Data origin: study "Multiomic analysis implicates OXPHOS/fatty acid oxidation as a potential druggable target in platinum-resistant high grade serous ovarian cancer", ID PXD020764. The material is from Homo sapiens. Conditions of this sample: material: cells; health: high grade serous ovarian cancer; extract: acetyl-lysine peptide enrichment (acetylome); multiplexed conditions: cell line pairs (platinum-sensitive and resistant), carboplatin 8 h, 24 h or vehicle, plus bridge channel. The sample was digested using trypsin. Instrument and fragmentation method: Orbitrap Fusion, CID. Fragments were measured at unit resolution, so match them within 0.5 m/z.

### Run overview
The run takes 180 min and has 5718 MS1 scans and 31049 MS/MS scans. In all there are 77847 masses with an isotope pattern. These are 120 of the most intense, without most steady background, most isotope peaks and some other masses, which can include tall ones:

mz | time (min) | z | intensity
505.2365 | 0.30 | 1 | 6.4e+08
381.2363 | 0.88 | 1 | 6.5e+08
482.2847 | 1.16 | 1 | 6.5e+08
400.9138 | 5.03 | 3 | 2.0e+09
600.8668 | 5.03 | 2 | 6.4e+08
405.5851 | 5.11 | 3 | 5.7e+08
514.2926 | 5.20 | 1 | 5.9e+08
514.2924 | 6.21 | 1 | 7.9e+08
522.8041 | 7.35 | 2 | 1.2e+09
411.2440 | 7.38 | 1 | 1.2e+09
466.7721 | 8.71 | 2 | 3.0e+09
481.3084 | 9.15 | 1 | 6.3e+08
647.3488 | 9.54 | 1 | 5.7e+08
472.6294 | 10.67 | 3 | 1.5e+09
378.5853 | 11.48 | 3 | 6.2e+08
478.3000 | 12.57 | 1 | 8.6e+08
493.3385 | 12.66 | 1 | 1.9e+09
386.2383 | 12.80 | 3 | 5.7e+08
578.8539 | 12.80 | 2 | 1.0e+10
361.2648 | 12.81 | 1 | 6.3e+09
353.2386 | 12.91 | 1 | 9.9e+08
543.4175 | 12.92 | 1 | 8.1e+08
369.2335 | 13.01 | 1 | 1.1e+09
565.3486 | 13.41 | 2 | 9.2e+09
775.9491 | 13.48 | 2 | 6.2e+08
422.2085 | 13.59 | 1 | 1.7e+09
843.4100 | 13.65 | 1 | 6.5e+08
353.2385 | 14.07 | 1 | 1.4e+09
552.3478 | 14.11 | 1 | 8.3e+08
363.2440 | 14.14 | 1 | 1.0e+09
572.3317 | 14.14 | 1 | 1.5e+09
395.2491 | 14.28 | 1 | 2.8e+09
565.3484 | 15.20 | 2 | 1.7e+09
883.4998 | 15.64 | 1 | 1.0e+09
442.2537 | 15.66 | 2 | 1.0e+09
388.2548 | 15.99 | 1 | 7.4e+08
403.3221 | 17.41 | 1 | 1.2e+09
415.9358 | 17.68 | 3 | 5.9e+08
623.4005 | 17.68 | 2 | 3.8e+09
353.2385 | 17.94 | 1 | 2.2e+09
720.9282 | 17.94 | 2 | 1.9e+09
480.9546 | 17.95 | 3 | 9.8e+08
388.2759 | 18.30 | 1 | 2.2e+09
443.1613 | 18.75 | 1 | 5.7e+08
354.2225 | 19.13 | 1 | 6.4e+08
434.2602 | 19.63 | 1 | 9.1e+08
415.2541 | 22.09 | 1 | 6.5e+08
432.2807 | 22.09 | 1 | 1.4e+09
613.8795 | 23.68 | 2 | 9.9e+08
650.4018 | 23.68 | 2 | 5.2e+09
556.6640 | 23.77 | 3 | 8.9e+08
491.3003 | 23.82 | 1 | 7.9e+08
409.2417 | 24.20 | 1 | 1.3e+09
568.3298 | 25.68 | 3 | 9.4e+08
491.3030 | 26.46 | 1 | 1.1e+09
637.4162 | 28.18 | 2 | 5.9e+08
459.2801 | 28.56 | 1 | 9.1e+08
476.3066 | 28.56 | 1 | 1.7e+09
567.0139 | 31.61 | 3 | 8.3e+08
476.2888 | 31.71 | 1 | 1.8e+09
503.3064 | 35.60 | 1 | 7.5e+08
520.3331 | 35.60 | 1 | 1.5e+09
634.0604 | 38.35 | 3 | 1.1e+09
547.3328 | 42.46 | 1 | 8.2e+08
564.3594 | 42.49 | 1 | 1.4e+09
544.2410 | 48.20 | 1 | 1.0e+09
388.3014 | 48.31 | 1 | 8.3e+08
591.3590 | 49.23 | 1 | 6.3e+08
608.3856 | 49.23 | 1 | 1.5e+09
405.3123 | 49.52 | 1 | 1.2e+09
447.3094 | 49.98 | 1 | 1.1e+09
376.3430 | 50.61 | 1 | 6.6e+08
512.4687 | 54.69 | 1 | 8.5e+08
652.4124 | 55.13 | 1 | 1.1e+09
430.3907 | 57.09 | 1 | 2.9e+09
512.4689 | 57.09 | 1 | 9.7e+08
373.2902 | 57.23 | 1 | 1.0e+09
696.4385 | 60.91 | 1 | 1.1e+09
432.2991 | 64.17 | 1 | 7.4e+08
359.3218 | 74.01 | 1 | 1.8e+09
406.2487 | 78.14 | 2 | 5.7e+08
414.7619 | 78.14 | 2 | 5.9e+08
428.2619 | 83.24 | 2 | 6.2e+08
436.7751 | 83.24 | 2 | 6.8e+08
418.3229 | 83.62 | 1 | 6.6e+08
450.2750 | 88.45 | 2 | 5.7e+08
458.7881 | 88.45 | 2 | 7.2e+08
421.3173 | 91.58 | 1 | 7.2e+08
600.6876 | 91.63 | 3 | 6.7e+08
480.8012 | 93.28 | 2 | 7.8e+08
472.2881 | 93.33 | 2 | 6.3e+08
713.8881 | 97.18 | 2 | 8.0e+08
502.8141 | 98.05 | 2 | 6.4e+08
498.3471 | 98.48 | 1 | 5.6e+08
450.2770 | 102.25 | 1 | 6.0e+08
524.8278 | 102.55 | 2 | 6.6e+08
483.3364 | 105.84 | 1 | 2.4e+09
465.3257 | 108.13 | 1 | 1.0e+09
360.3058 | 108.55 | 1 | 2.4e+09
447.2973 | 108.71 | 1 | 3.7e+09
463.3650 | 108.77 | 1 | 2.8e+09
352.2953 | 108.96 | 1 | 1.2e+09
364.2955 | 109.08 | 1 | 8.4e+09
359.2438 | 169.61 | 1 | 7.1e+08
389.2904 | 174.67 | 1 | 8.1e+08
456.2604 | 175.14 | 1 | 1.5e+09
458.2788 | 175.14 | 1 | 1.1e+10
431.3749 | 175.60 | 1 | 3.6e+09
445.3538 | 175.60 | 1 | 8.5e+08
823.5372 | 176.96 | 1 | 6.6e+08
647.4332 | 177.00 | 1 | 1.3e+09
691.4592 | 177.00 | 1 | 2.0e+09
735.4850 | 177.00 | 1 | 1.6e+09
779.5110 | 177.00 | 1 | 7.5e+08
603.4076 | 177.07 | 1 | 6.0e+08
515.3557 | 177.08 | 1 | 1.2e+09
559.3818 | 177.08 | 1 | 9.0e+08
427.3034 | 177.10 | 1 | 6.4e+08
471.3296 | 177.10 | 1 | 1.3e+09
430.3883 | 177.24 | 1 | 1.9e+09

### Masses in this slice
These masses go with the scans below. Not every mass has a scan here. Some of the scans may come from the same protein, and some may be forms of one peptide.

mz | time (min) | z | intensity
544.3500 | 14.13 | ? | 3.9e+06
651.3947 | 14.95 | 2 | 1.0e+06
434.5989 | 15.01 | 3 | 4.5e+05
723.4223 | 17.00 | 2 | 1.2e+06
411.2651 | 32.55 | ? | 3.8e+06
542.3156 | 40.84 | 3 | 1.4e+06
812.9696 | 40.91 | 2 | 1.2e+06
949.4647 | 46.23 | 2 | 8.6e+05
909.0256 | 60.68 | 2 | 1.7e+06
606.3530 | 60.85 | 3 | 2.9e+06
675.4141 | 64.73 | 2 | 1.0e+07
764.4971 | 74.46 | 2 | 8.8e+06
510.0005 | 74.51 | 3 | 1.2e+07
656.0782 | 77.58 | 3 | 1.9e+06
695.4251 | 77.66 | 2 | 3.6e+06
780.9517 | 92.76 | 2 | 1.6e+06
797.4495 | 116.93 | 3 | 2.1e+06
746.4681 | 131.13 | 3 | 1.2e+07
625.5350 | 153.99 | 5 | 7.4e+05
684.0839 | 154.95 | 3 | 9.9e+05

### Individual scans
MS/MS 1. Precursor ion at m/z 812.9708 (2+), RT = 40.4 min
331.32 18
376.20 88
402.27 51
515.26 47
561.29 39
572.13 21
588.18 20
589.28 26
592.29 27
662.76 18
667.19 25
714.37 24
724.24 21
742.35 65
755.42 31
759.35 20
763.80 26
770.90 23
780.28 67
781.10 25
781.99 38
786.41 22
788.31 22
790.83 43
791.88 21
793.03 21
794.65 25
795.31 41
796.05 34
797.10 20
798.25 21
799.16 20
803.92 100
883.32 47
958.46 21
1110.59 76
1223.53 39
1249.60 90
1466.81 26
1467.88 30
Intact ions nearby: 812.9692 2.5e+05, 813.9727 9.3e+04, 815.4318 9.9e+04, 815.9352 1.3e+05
Peptide call: [TMT6plex]-TAIGK[Acetyl]AGYTDK[TMT6plex] (prob. 0.99)
From: Alpha-enolase (ENO1, P06733)
Peaks accounted for:
803.92: parent-H2O²⁺
1249.60: b10
376.20: y1
1110.59: y8
742.35: b5
402.27: b2
883.32: y6
515.26: b3
795.31: b6-H2O or y5-NH3
1223.53: y9
755.42: y4
592.29: y3
714.37: a5
572.13: b4
724.24: b5-H2O
331.32: b1

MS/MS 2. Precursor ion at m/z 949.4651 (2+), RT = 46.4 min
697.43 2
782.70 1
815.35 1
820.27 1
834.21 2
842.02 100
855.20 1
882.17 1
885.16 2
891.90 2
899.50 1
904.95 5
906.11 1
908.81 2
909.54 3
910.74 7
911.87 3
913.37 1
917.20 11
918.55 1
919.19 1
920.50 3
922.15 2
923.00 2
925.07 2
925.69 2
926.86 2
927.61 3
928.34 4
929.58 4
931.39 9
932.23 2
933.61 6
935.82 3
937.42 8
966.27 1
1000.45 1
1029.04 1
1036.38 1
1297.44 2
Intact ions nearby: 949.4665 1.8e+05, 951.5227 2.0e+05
Peptide call: unidentified

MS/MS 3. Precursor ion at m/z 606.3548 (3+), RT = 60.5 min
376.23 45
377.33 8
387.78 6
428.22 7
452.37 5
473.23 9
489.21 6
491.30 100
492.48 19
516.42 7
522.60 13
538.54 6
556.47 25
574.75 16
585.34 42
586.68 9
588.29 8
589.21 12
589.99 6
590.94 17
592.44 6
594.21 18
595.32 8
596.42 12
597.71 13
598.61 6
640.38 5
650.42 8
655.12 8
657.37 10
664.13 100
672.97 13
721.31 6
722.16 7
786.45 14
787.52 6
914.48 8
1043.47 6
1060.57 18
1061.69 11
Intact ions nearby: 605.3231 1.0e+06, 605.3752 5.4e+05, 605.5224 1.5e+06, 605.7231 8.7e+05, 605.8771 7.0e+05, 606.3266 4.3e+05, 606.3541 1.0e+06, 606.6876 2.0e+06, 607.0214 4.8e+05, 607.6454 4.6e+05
Peptide call: [TMT6plex]-LNVTEQEK[Acetyl]IDK[TMT6plex] (prob. 0.95)
From: Alpha-enolase (ENO1, P06733)
Peaks accounted for:
664.13: b9²⁺
491.30: y2
376.23: y1
556.47: b3
492.48: y2 13C
786.45: b5
522.60: b7²⁺
657.37: b4
473.23: y2-H2O
377.33: y1 13C
914.48: b6
516.42: y6²⁺
721.31: b10²⁺
1043.47: b7
787.52: b5 13C
452.37: y5²⁺
640.38: b4-NH3

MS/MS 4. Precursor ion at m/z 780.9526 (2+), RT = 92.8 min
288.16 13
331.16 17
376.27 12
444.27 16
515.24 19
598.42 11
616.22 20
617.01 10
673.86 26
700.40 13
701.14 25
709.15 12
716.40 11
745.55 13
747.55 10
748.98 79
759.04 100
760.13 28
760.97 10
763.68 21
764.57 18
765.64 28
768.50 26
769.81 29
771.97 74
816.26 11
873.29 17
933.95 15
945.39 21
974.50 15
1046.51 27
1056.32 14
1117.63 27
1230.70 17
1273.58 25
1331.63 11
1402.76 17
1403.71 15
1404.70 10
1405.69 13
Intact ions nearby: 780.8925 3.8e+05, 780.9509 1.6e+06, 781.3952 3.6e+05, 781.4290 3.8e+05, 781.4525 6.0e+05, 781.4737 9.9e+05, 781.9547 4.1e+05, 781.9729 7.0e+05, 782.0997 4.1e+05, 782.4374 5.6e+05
Peptide call: [TMT6plex]-TLATWATK[Acetyl]ELR (prob. 0.99)
From: Importin subunit beta-1 (KPNB1, Q14974)
Peaks accounted for:
759.04: y6
771.97: parent-H2O²⁺
760.13: y6 13C
1117.63: y9
1046.51: y8
1273.58: b9
945.39: y7
616.22: b4
515.24: b3
1230.70: y10
331.16: b1
873.29: b6
444.27: b2
974.50: b7
288.16: y2
598.42: b4-H2O

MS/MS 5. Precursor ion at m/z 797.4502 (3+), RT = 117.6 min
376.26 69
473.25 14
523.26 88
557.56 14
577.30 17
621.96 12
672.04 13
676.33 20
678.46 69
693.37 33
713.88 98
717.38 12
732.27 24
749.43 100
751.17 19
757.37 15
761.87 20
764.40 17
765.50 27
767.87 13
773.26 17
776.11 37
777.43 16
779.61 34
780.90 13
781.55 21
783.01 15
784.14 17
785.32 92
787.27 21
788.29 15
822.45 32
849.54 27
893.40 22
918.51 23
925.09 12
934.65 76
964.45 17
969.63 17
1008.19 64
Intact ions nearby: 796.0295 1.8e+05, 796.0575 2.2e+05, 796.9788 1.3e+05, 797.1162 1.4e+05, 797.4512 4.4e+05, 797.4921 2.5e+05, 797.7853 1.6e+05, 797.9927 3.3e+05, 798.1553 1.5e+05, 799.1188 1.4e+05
Peptide call: [TMT6plex]-IEDLSQQAQLAAAEK[Acetyl]FK[TMT6plex] (prob. 0.90)
From: Nascent polypeptide-associated complex subunit alpha (NACA, Q13765)
Peaks accounted for:
749.43: b12²⁺
713.88: b11²⁺
785.32: b13²⁺
523.26: y2
934.65: b15²⁺
376.26: y1
678.46: b10²⁺
1008.19: b16²⁺
776.11: b13-H2O²⁺
693.37: y3
822.45: y4
849.54: b14²⁺
893.40: y5
787.27: b5
676.33: y3-NH3
964.45: y6
621.96: b9²⁺

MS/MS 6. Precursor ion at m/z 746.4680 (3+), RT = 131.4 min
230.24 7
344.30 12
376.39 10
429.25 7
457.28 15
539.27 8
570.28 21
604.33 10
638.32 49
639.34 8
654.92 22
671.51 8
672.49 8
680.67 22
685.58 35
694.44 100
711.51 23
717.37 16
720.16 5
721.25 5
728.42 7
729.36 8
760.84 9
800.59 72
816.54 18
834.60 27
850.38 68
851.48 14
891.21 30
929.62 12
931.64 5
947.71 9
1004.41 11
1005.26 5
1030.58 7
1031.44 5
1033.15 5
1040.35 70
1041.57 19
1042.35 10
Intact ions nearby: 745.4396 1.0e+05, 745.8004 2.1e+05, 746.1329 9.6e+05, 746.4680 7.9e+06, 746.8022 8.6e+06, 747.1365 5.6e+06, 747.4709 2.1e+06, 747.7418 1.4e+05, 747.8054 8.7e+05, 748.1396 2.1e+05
Peptide call: [TMT6plex]-NILFVITK[TMT6plex]PDVYK[TMT6plex] (prob. 0.99)
From: Nascent polypeptide-associated complex subunit alpha (NACA, Q13765) (or a close relative)
Peaks accounted for:
694.44: b8²⁺
800.59: b10²⁺
850.38: y5
638.32: y3
685.58: b8-H2O²⁺
891.21: y11²⁺
834.60: y10²⁺
711.51: y8²⁺
654.92: y7²⁺
570.28: b3
816.54: b5
717.37: b4
457.28: b2
851.48: y5 13C
344.30: b1
929.62: b6
376.39: y1
604.33: y6²⁺
947.71: y12²⁺
760.84: y9²⁺
639.34: y3 13C
539.27: y2
429.25: a2
1030.58: b7
1031.44: b7 13C
931.64: b12²⁺

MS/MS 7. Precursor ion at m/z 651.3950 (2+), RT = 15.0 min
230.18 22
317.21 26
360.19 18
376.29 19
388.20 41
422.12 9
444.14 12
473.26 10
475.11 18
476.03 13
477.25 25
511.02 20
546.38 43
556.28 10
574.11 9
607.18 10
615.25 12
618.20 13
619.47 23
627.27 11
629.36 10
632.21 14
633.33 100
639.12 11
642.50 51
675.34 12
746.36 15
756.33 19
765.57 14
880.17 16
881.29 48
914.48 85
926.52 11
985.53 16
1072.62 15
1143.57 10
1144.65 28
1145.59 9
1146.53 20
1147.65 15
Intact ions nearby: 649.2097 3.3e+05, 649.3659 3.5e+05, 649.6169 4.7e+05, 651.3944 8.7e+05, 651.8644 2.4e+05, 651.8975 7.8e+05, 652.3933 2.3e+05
Peptide call: [TMT6plex]-SAPAAEK[Acetyl]K[TMT6plex] (prob. 0.99)
From: GATA zinc finger domain-containing protein 1 (GATAD1, Q8WUU5)
Peaks accounted for:
914.48: y6
642.50: parent-H2O²⁺
546.38: y2
388.20: b2
317.21: b1
376.29: y1
756.33: b6
360.19: a2
985.53: y7
746.36: y4
675.34: y3
627.27: b5
926.52: b7
556.28: b4

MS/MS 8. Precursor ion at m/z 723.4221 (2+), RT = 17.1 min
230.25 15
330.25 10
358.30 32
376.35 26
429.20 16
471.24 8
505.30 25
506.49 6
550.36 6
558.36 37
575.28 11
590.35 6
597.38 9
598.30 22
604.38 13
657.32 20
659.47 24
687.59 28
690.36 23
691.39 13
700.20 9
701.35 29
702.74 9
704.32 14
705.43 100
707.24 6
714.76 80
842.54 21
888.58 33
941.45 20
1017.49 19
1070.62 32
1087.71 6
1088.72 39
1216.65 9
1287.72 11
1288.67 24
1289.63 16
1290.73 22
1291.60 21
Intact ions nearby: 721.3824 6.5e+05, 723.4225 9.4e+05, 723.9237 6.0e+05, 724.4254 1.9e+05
Peptide call: [TMT6plex]-QAEK[Acetyl]NVEK[TMT6plex] (prob. 0.99)
From: Large ribosomal subunit protein uL13 (RPL13A, P40429)
Peaks accounted for:
714.76: parent-H2O²⁺
1088.72: y7
558.36: b3
888.58: y5
358.30: b1
1070.62: b7
701.35: y4-NH3
376.35: y1
505.30: y2
842.54: b5
941.45: b6
1017.49: y6
429.20: b2
604.38: y3
330.25: a1
471.24: b6²⁺
506.49: y2 13C

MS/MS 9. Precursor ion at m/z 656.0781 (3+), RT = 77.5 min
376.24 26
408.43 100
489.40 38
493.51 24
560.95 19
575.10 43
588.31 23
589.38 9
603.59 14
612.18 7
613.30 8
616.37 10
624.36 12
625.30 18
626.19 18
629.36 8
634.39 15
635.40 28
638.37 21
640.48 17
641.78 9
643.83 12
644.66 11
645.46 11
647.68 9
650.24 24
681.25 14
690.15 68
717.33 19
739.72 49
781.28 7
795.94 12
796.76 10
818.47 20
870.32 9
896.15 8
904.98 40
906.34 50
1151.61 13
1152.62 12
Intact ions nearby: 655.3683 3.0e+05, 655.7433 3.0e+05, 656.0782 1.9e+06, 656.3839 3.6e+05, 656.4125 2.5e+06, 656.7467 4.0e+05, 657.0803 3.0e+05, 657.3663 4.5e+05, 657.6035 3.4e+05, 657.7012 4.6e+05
Peptide call: [TMT6plex]-K[TMT6plex]IDK[Acetyl]YTEVLK[TMT6plex] (prob. 0.99)
From: Large ribosomal subunit protein uL13 (RPL13A, P40429)
Peaks accounted for:
408.43: b3²⁺
690.15: b7²⁺ or y9²⁺
739.72: b8²⁺
575.10: b5²⁺
489.40: y2
376.24: y1
650.24: parent-H2O³⁺
493.51: b4²⁺ or b8³⁺
588.31: y3
818.47: y5
717.33: y4
1151.61: y7
795.94: b9²⁺
616.37: b6-H2O²⁺
589.38: y3 13C

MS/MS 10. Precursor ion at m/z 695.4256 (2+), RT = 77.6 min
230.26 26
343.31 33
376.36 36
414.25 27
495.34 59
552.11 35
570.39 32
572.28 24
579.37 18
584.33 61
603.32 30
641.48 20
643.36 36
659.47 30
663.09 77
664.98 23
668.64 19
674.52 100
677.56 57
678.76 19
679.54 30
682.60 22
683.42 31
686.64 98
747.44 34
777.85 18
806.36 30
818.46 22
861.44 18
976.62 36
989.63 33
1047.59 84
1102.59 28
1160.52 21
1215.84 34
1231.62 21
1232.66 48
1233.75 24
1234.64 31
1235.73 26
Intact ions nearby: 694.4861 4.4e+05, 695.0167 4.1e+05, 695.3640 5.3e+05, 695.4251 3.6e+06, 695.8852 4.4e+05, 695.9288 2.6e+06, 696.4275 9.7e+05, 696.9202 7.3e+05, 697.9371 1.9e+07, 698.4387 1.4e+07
Peptide call: [TMT6plex]-LAK[Acetyl]YNQLLR (prob. 0.99)
From: Alpha-enolase (ENO1, P06733)
Peaks accounted for:
686.64: parent-H2O²⁺
1047.59: y8
584.33: b3
495.34: b6²⁺
643.36: y5
976.62: y7
747.44: b4
1215.84: b8
989.63: b6
343.31: b1
806.36: y6
1102.59: b7
414.25: b2
861.44: b5

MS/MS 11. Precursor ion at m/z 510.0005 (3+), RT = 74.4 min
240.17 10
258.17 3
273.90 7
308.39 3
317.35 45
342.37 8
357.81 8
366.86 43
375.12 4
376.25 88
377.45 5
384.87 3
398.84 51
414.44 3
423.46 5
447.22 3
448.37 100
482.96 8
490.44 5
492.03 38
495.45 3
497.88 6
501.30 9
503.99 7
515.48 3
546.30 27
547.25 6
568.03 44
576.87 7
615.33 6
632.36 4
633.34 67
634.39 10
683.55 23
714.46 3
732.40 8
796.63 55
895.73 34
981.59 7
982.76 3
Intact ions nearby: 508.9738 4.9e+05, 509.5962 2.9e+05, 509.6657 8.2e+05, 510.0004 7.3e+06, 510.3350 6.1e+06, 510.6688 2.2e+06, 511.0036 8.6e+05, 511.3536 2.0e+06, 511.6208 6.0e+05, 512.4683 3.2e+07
Peptide call: [TMT6plex]-TIAPALVSK[Acetyl]K[TMT6plex] (prob. 0.99)
From: Alpha-enolase (ENO1, P06733)
Peaks accounted for:
448.37: b7²⁺
376.25: y1
633.34: y3
796.63: b6
398.84: b6²⁺
317.35: y3²⁺
568.03: b9-H2O²⁺
366.86: y4²⁺
492.03: b8²⁺
895.73: b7
546.30: y2
683.55: b5
634.39: y3 13C
482.96: b8-H2O²⁺
732.40: y4
342.37: b5²⁺
273.90: y2²⁺
576.87: b9²⁺
615.33: y3-H2O
547.25: y2 13C
423.46: y5²⁺
714.46: y4-H2O
515.48: b3
414.44: y5-H2O²⁺

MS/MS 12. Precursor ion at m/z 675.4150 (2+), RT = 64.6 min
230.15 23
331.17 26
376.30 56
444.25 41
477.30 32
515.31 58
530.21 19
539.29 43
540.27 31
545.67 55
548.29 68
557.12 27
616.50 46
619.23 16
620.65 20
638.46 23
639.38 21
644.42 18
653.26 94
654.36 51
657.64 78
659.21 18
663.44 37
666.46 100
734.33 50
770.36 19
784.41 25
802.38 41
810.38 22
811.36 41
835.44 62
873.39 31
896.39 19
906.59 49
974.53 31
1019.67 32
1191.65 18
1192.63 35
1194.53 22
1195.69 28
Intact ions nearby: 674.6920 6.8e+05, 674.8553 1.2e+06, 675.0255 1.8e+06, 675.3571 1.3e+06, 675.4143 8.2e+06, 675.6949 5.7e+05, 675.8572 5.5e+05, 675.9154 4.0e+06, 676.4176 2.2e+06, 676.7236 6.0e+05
Relative to scan 4, the neutral mass is about 211.08 Da lighter. Recurring here: scan 4's b1, b2, b3, b4, b6 and b7. Moved by the same mass: that scan's y6 to 548.29 (y3 here), y7 to 734.33 (y4 here), y8 to 835.44 (y5 here), y9 to 906.59 (y6 here), y10 to 1019.67 (y7 here).
Peptide call: [TMT6plex]-TLATWATK[TMT6plex] (prob. 0.99)
From: Importin subunit beta-1 (KPNB1, Q14974)
Peaks accounted for:
666.46: parent-H2O²⁺
548.29: y3
835.44: y5
515.31: b3
376.30: y1
734.33: y4
906.59: y6
616.50: b4
444.25: b2
802.38: b5
1019.67: y7
477.30: y2
974.53: b7
873.39: b6
331.17: b1
784.41: b5-H2O
530.21: y3-H2O

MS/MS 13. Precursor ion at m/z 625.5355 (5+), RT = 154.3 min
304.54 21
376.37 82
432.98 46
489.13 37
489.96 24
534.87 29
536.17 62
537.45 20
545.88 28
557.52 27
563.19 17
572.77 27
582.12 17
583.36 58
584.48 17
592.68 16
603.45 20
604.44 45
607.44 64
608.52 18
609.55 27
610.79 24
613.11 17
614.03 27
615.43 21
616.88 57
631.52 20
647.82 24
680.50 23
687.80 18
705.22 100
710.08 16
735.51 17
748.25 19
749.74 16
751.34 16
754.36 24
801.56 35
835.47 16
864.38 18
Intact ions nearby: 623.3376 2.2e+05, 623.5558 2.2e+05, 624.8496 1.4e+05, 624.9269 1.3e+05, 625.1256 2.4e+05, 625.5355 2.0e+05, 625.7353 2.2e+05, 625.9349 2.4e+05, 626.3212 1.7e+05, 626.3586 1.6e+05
Peptide call: [TMT6plex]-SC[Carbamidomethyl]NC[Carbamidomethyl]LLLK[Acetyl]VNQIGSVTESLQAC[Carbamidomethyl]K[TMT6plex] with an M+1 precursor (prob. 0.90)
From: Alpha-enolase (ENO1, P06733)
Peaks accounted for:
705.22: y11²⁺
376.37: y1
607.44: y3
536.17: y2
583.36: y8²⁺
801.56: b11²⁺
680.50: b9²⁺
304.54: y3²⁺
864.38: b5
608.52: y3 13C
735.51: y4
751.34: b4

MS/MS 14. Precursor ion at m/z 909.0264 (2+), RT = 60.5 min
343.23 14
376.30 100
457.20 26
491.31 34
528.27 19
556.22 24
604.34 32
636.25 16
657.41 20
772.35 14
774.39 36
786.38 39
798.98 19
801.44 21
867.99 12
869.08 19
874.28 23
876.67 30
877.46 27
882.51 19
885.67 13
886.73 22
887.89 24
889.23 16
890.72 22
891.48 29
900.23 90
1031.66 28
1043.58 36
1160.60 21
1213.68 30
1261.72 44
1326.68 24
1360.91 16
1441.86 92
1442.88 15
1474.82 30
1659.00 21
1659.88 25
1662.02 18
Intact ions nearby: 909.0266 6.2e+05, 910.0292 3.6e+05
The same neutral mass as scan 3, at another charge and at about the same time. Shared peaks include scan 3's b3, b4, b5, b7, y1 and y2.
Peptide call: [TMT6plex]-LNVTEQEK[Acetyl]IDK[TMT6plex] (prob. 0.99)
From: Alpha-enolase (ENO1, P06733)
Peaks accounted for:
376.30: y1
1441.86: b10
900.23: parent-H2O²⁺
1261.72: y8
786.38: b5
774.39: y4
1043.58: b7
491.31: y2
604.34: y3
1474.82: y10
1213.68: b8
1031.66: y6
457.20: b2
1326.68: b9
556.22: b3
1160.60: y7
657.41: b4
528.27: a3
1360.91: y9
1442.88: b10 13C
343.23: b1
885.67: y5-H2O

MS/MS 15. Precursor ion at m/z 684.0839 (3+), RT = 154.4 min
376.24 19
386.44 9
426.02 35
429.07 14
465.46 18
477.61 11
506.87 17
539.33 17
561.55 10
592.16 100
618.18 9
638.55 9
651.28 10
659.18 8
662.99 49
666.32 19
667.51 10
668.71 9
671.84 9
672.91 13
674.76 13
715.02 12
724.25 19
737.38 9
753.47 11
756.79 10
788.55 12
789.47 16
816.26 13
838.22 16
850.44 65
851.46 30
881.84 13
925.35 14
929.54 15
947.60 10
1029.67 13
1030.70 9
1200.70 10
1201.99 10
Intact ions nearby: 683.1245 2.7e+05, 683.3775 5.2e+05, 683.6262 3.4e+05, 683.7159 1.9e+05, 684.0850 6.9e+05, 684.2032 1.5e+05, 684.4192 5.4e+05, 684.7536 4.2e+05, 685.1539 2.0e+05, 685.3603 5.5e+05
Compared with scan 6, this peptide measures about 187.15 Da lighter. Recurring here: scan 6's b6, y1, y2 and y5. Shifted by that mass, divided by the ion's charge: that scan's b12²⁺ to 838.22, y7²⁺ to 561.55, y8²⁺ to 618.18.
Peptide call: [TMT6plex]-NILFVITK[Acetyl]PDVYK[TMT6plex] (prob. 0.99)
From: Nascent polypeptide-associated complex subunit alpha (NACA, Q13765) (or a close relative)
Peaks accounted for:
850.44: y5
426.02: y5²⁺
851.46: y5 13C
376.24: y1
465.46: b6²⁺
539.33: y2
506.87: b7-H2O²⁺
838.22: b12²⁺
929.54: b6
788.55: y11-H2O²⁺ or a5
753.47: y4
561.55: y7²⁺
1200.70: b8
618.18: y8²⁺

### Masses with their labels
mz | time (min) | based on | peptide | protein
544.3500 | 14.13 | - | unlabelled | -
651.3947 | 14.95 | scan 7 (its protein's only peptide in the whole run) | [TMT6plex]-SAPAAEK[Acetyl]K[TMT6plex] | GATAD1 (rests on one peptide)
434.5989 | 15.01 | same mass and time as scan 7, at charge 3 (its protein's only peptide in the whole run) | [TMT6plex]-SAPAAEK[Acetyl]K[TMT6plex] | GATAD1 (rests on one peptide)
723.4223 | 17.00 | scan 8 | [TMT6plex]-QAEK[Acetyl]NVEK[TMT6plex] | RPL13A
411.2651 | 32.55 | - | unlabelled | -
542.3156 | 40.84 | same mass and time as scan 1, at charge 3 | [TMT6plex]-TAIGK[Acetyl]AGYTDK[TMT6plex] | ENO1
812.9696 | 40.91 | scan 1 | [TMT6plex]-TAIGK[Acetyl]AGYTDK[TMT6plex] | ENO1
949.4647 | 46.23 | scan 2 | unlabelled | -
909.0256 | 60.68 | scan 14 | [TMT6plex]-LNVTEQEK[Acetyl]IDK[TMT6plex] | ENO1
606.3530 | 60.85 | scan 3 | [TMT6plex]-LNVTEQEK[Acetyl]IDK[TMT6plex] | ENO1
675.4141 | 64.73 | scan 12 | [TMT6plex]-TLATWATK[TMT6plex] | KPNB1
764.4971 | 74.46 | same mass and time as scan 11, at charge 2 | [TMT6plex]-TIAPALVSK[Acetyl]K[TMT6plex] | ENO1
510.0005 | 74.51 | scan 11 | [TMT6plex]-TIAPALVSK[Acetyl]K[TMT6plex] | ENO1
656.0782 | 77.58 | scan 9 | [TMT6plex]-K[TMT6plex]IDK[Acetyl]YTEVLK[TMT6plex] | RPL13A
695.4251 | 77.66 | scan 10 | [TMT6plex]-LAK[Acetyl]YNQLLR | ENO1
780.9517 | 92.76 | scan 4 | [TMT6plex]-TLATWATK[Acetyl]ELR | KPNB1
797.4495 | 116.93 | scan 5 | [TMT6plex]-IEDLSQQAQLAAAEK[Acetyl]FK[TMT6plex] | NACA
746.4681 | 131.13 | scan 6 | [TMT6plex]-NILFVITK[TMT6plex]PDVYK[TMT6plex] | NACA (or a close relative)
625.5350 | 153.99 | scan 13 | [TMT6plex]-SC[Carbamidomethyl]NC[Carbamidomethyl]LLLK[Acetyl]VNQIGSVTESLQAC[Carbamidomethyl]K[TMT6plex] with an M+1 precursor | ENO1
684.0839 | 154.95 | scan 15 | [TMT6plex]-NILFVITK[Acetyl]PDVYK[TMT6plex] | NACA (or a close relative)

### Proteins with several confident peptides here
- Scans 1, 3, 10, 11, 13 and 14: 5 peptides of Alpha-enolase (ENO1, P06733). These scans cover residues 72-92, 229-239, 336-358 and 404-412 of its 434 residues.
- Scans 4 and 12: 2 peptides of Importin subunit beta-1 (KPNB1, Q14974). These scans cover residues 860-870 of its 876 residues.
- Scans 5, 6 and 15: 2 peptides of Nascent polypeptide-associated complex subunit alpha (NACA, Q13765). These scans cover residues 101-113 and 128-144 of its 215 residues. 1 of the peptides could also come from a close relative.
- Scans 8 and 9: 2 peptides of Large ribosomal subunit protein uL13 (RPL13A, P40429). These scans cover residues 180-197 of its 203 residues.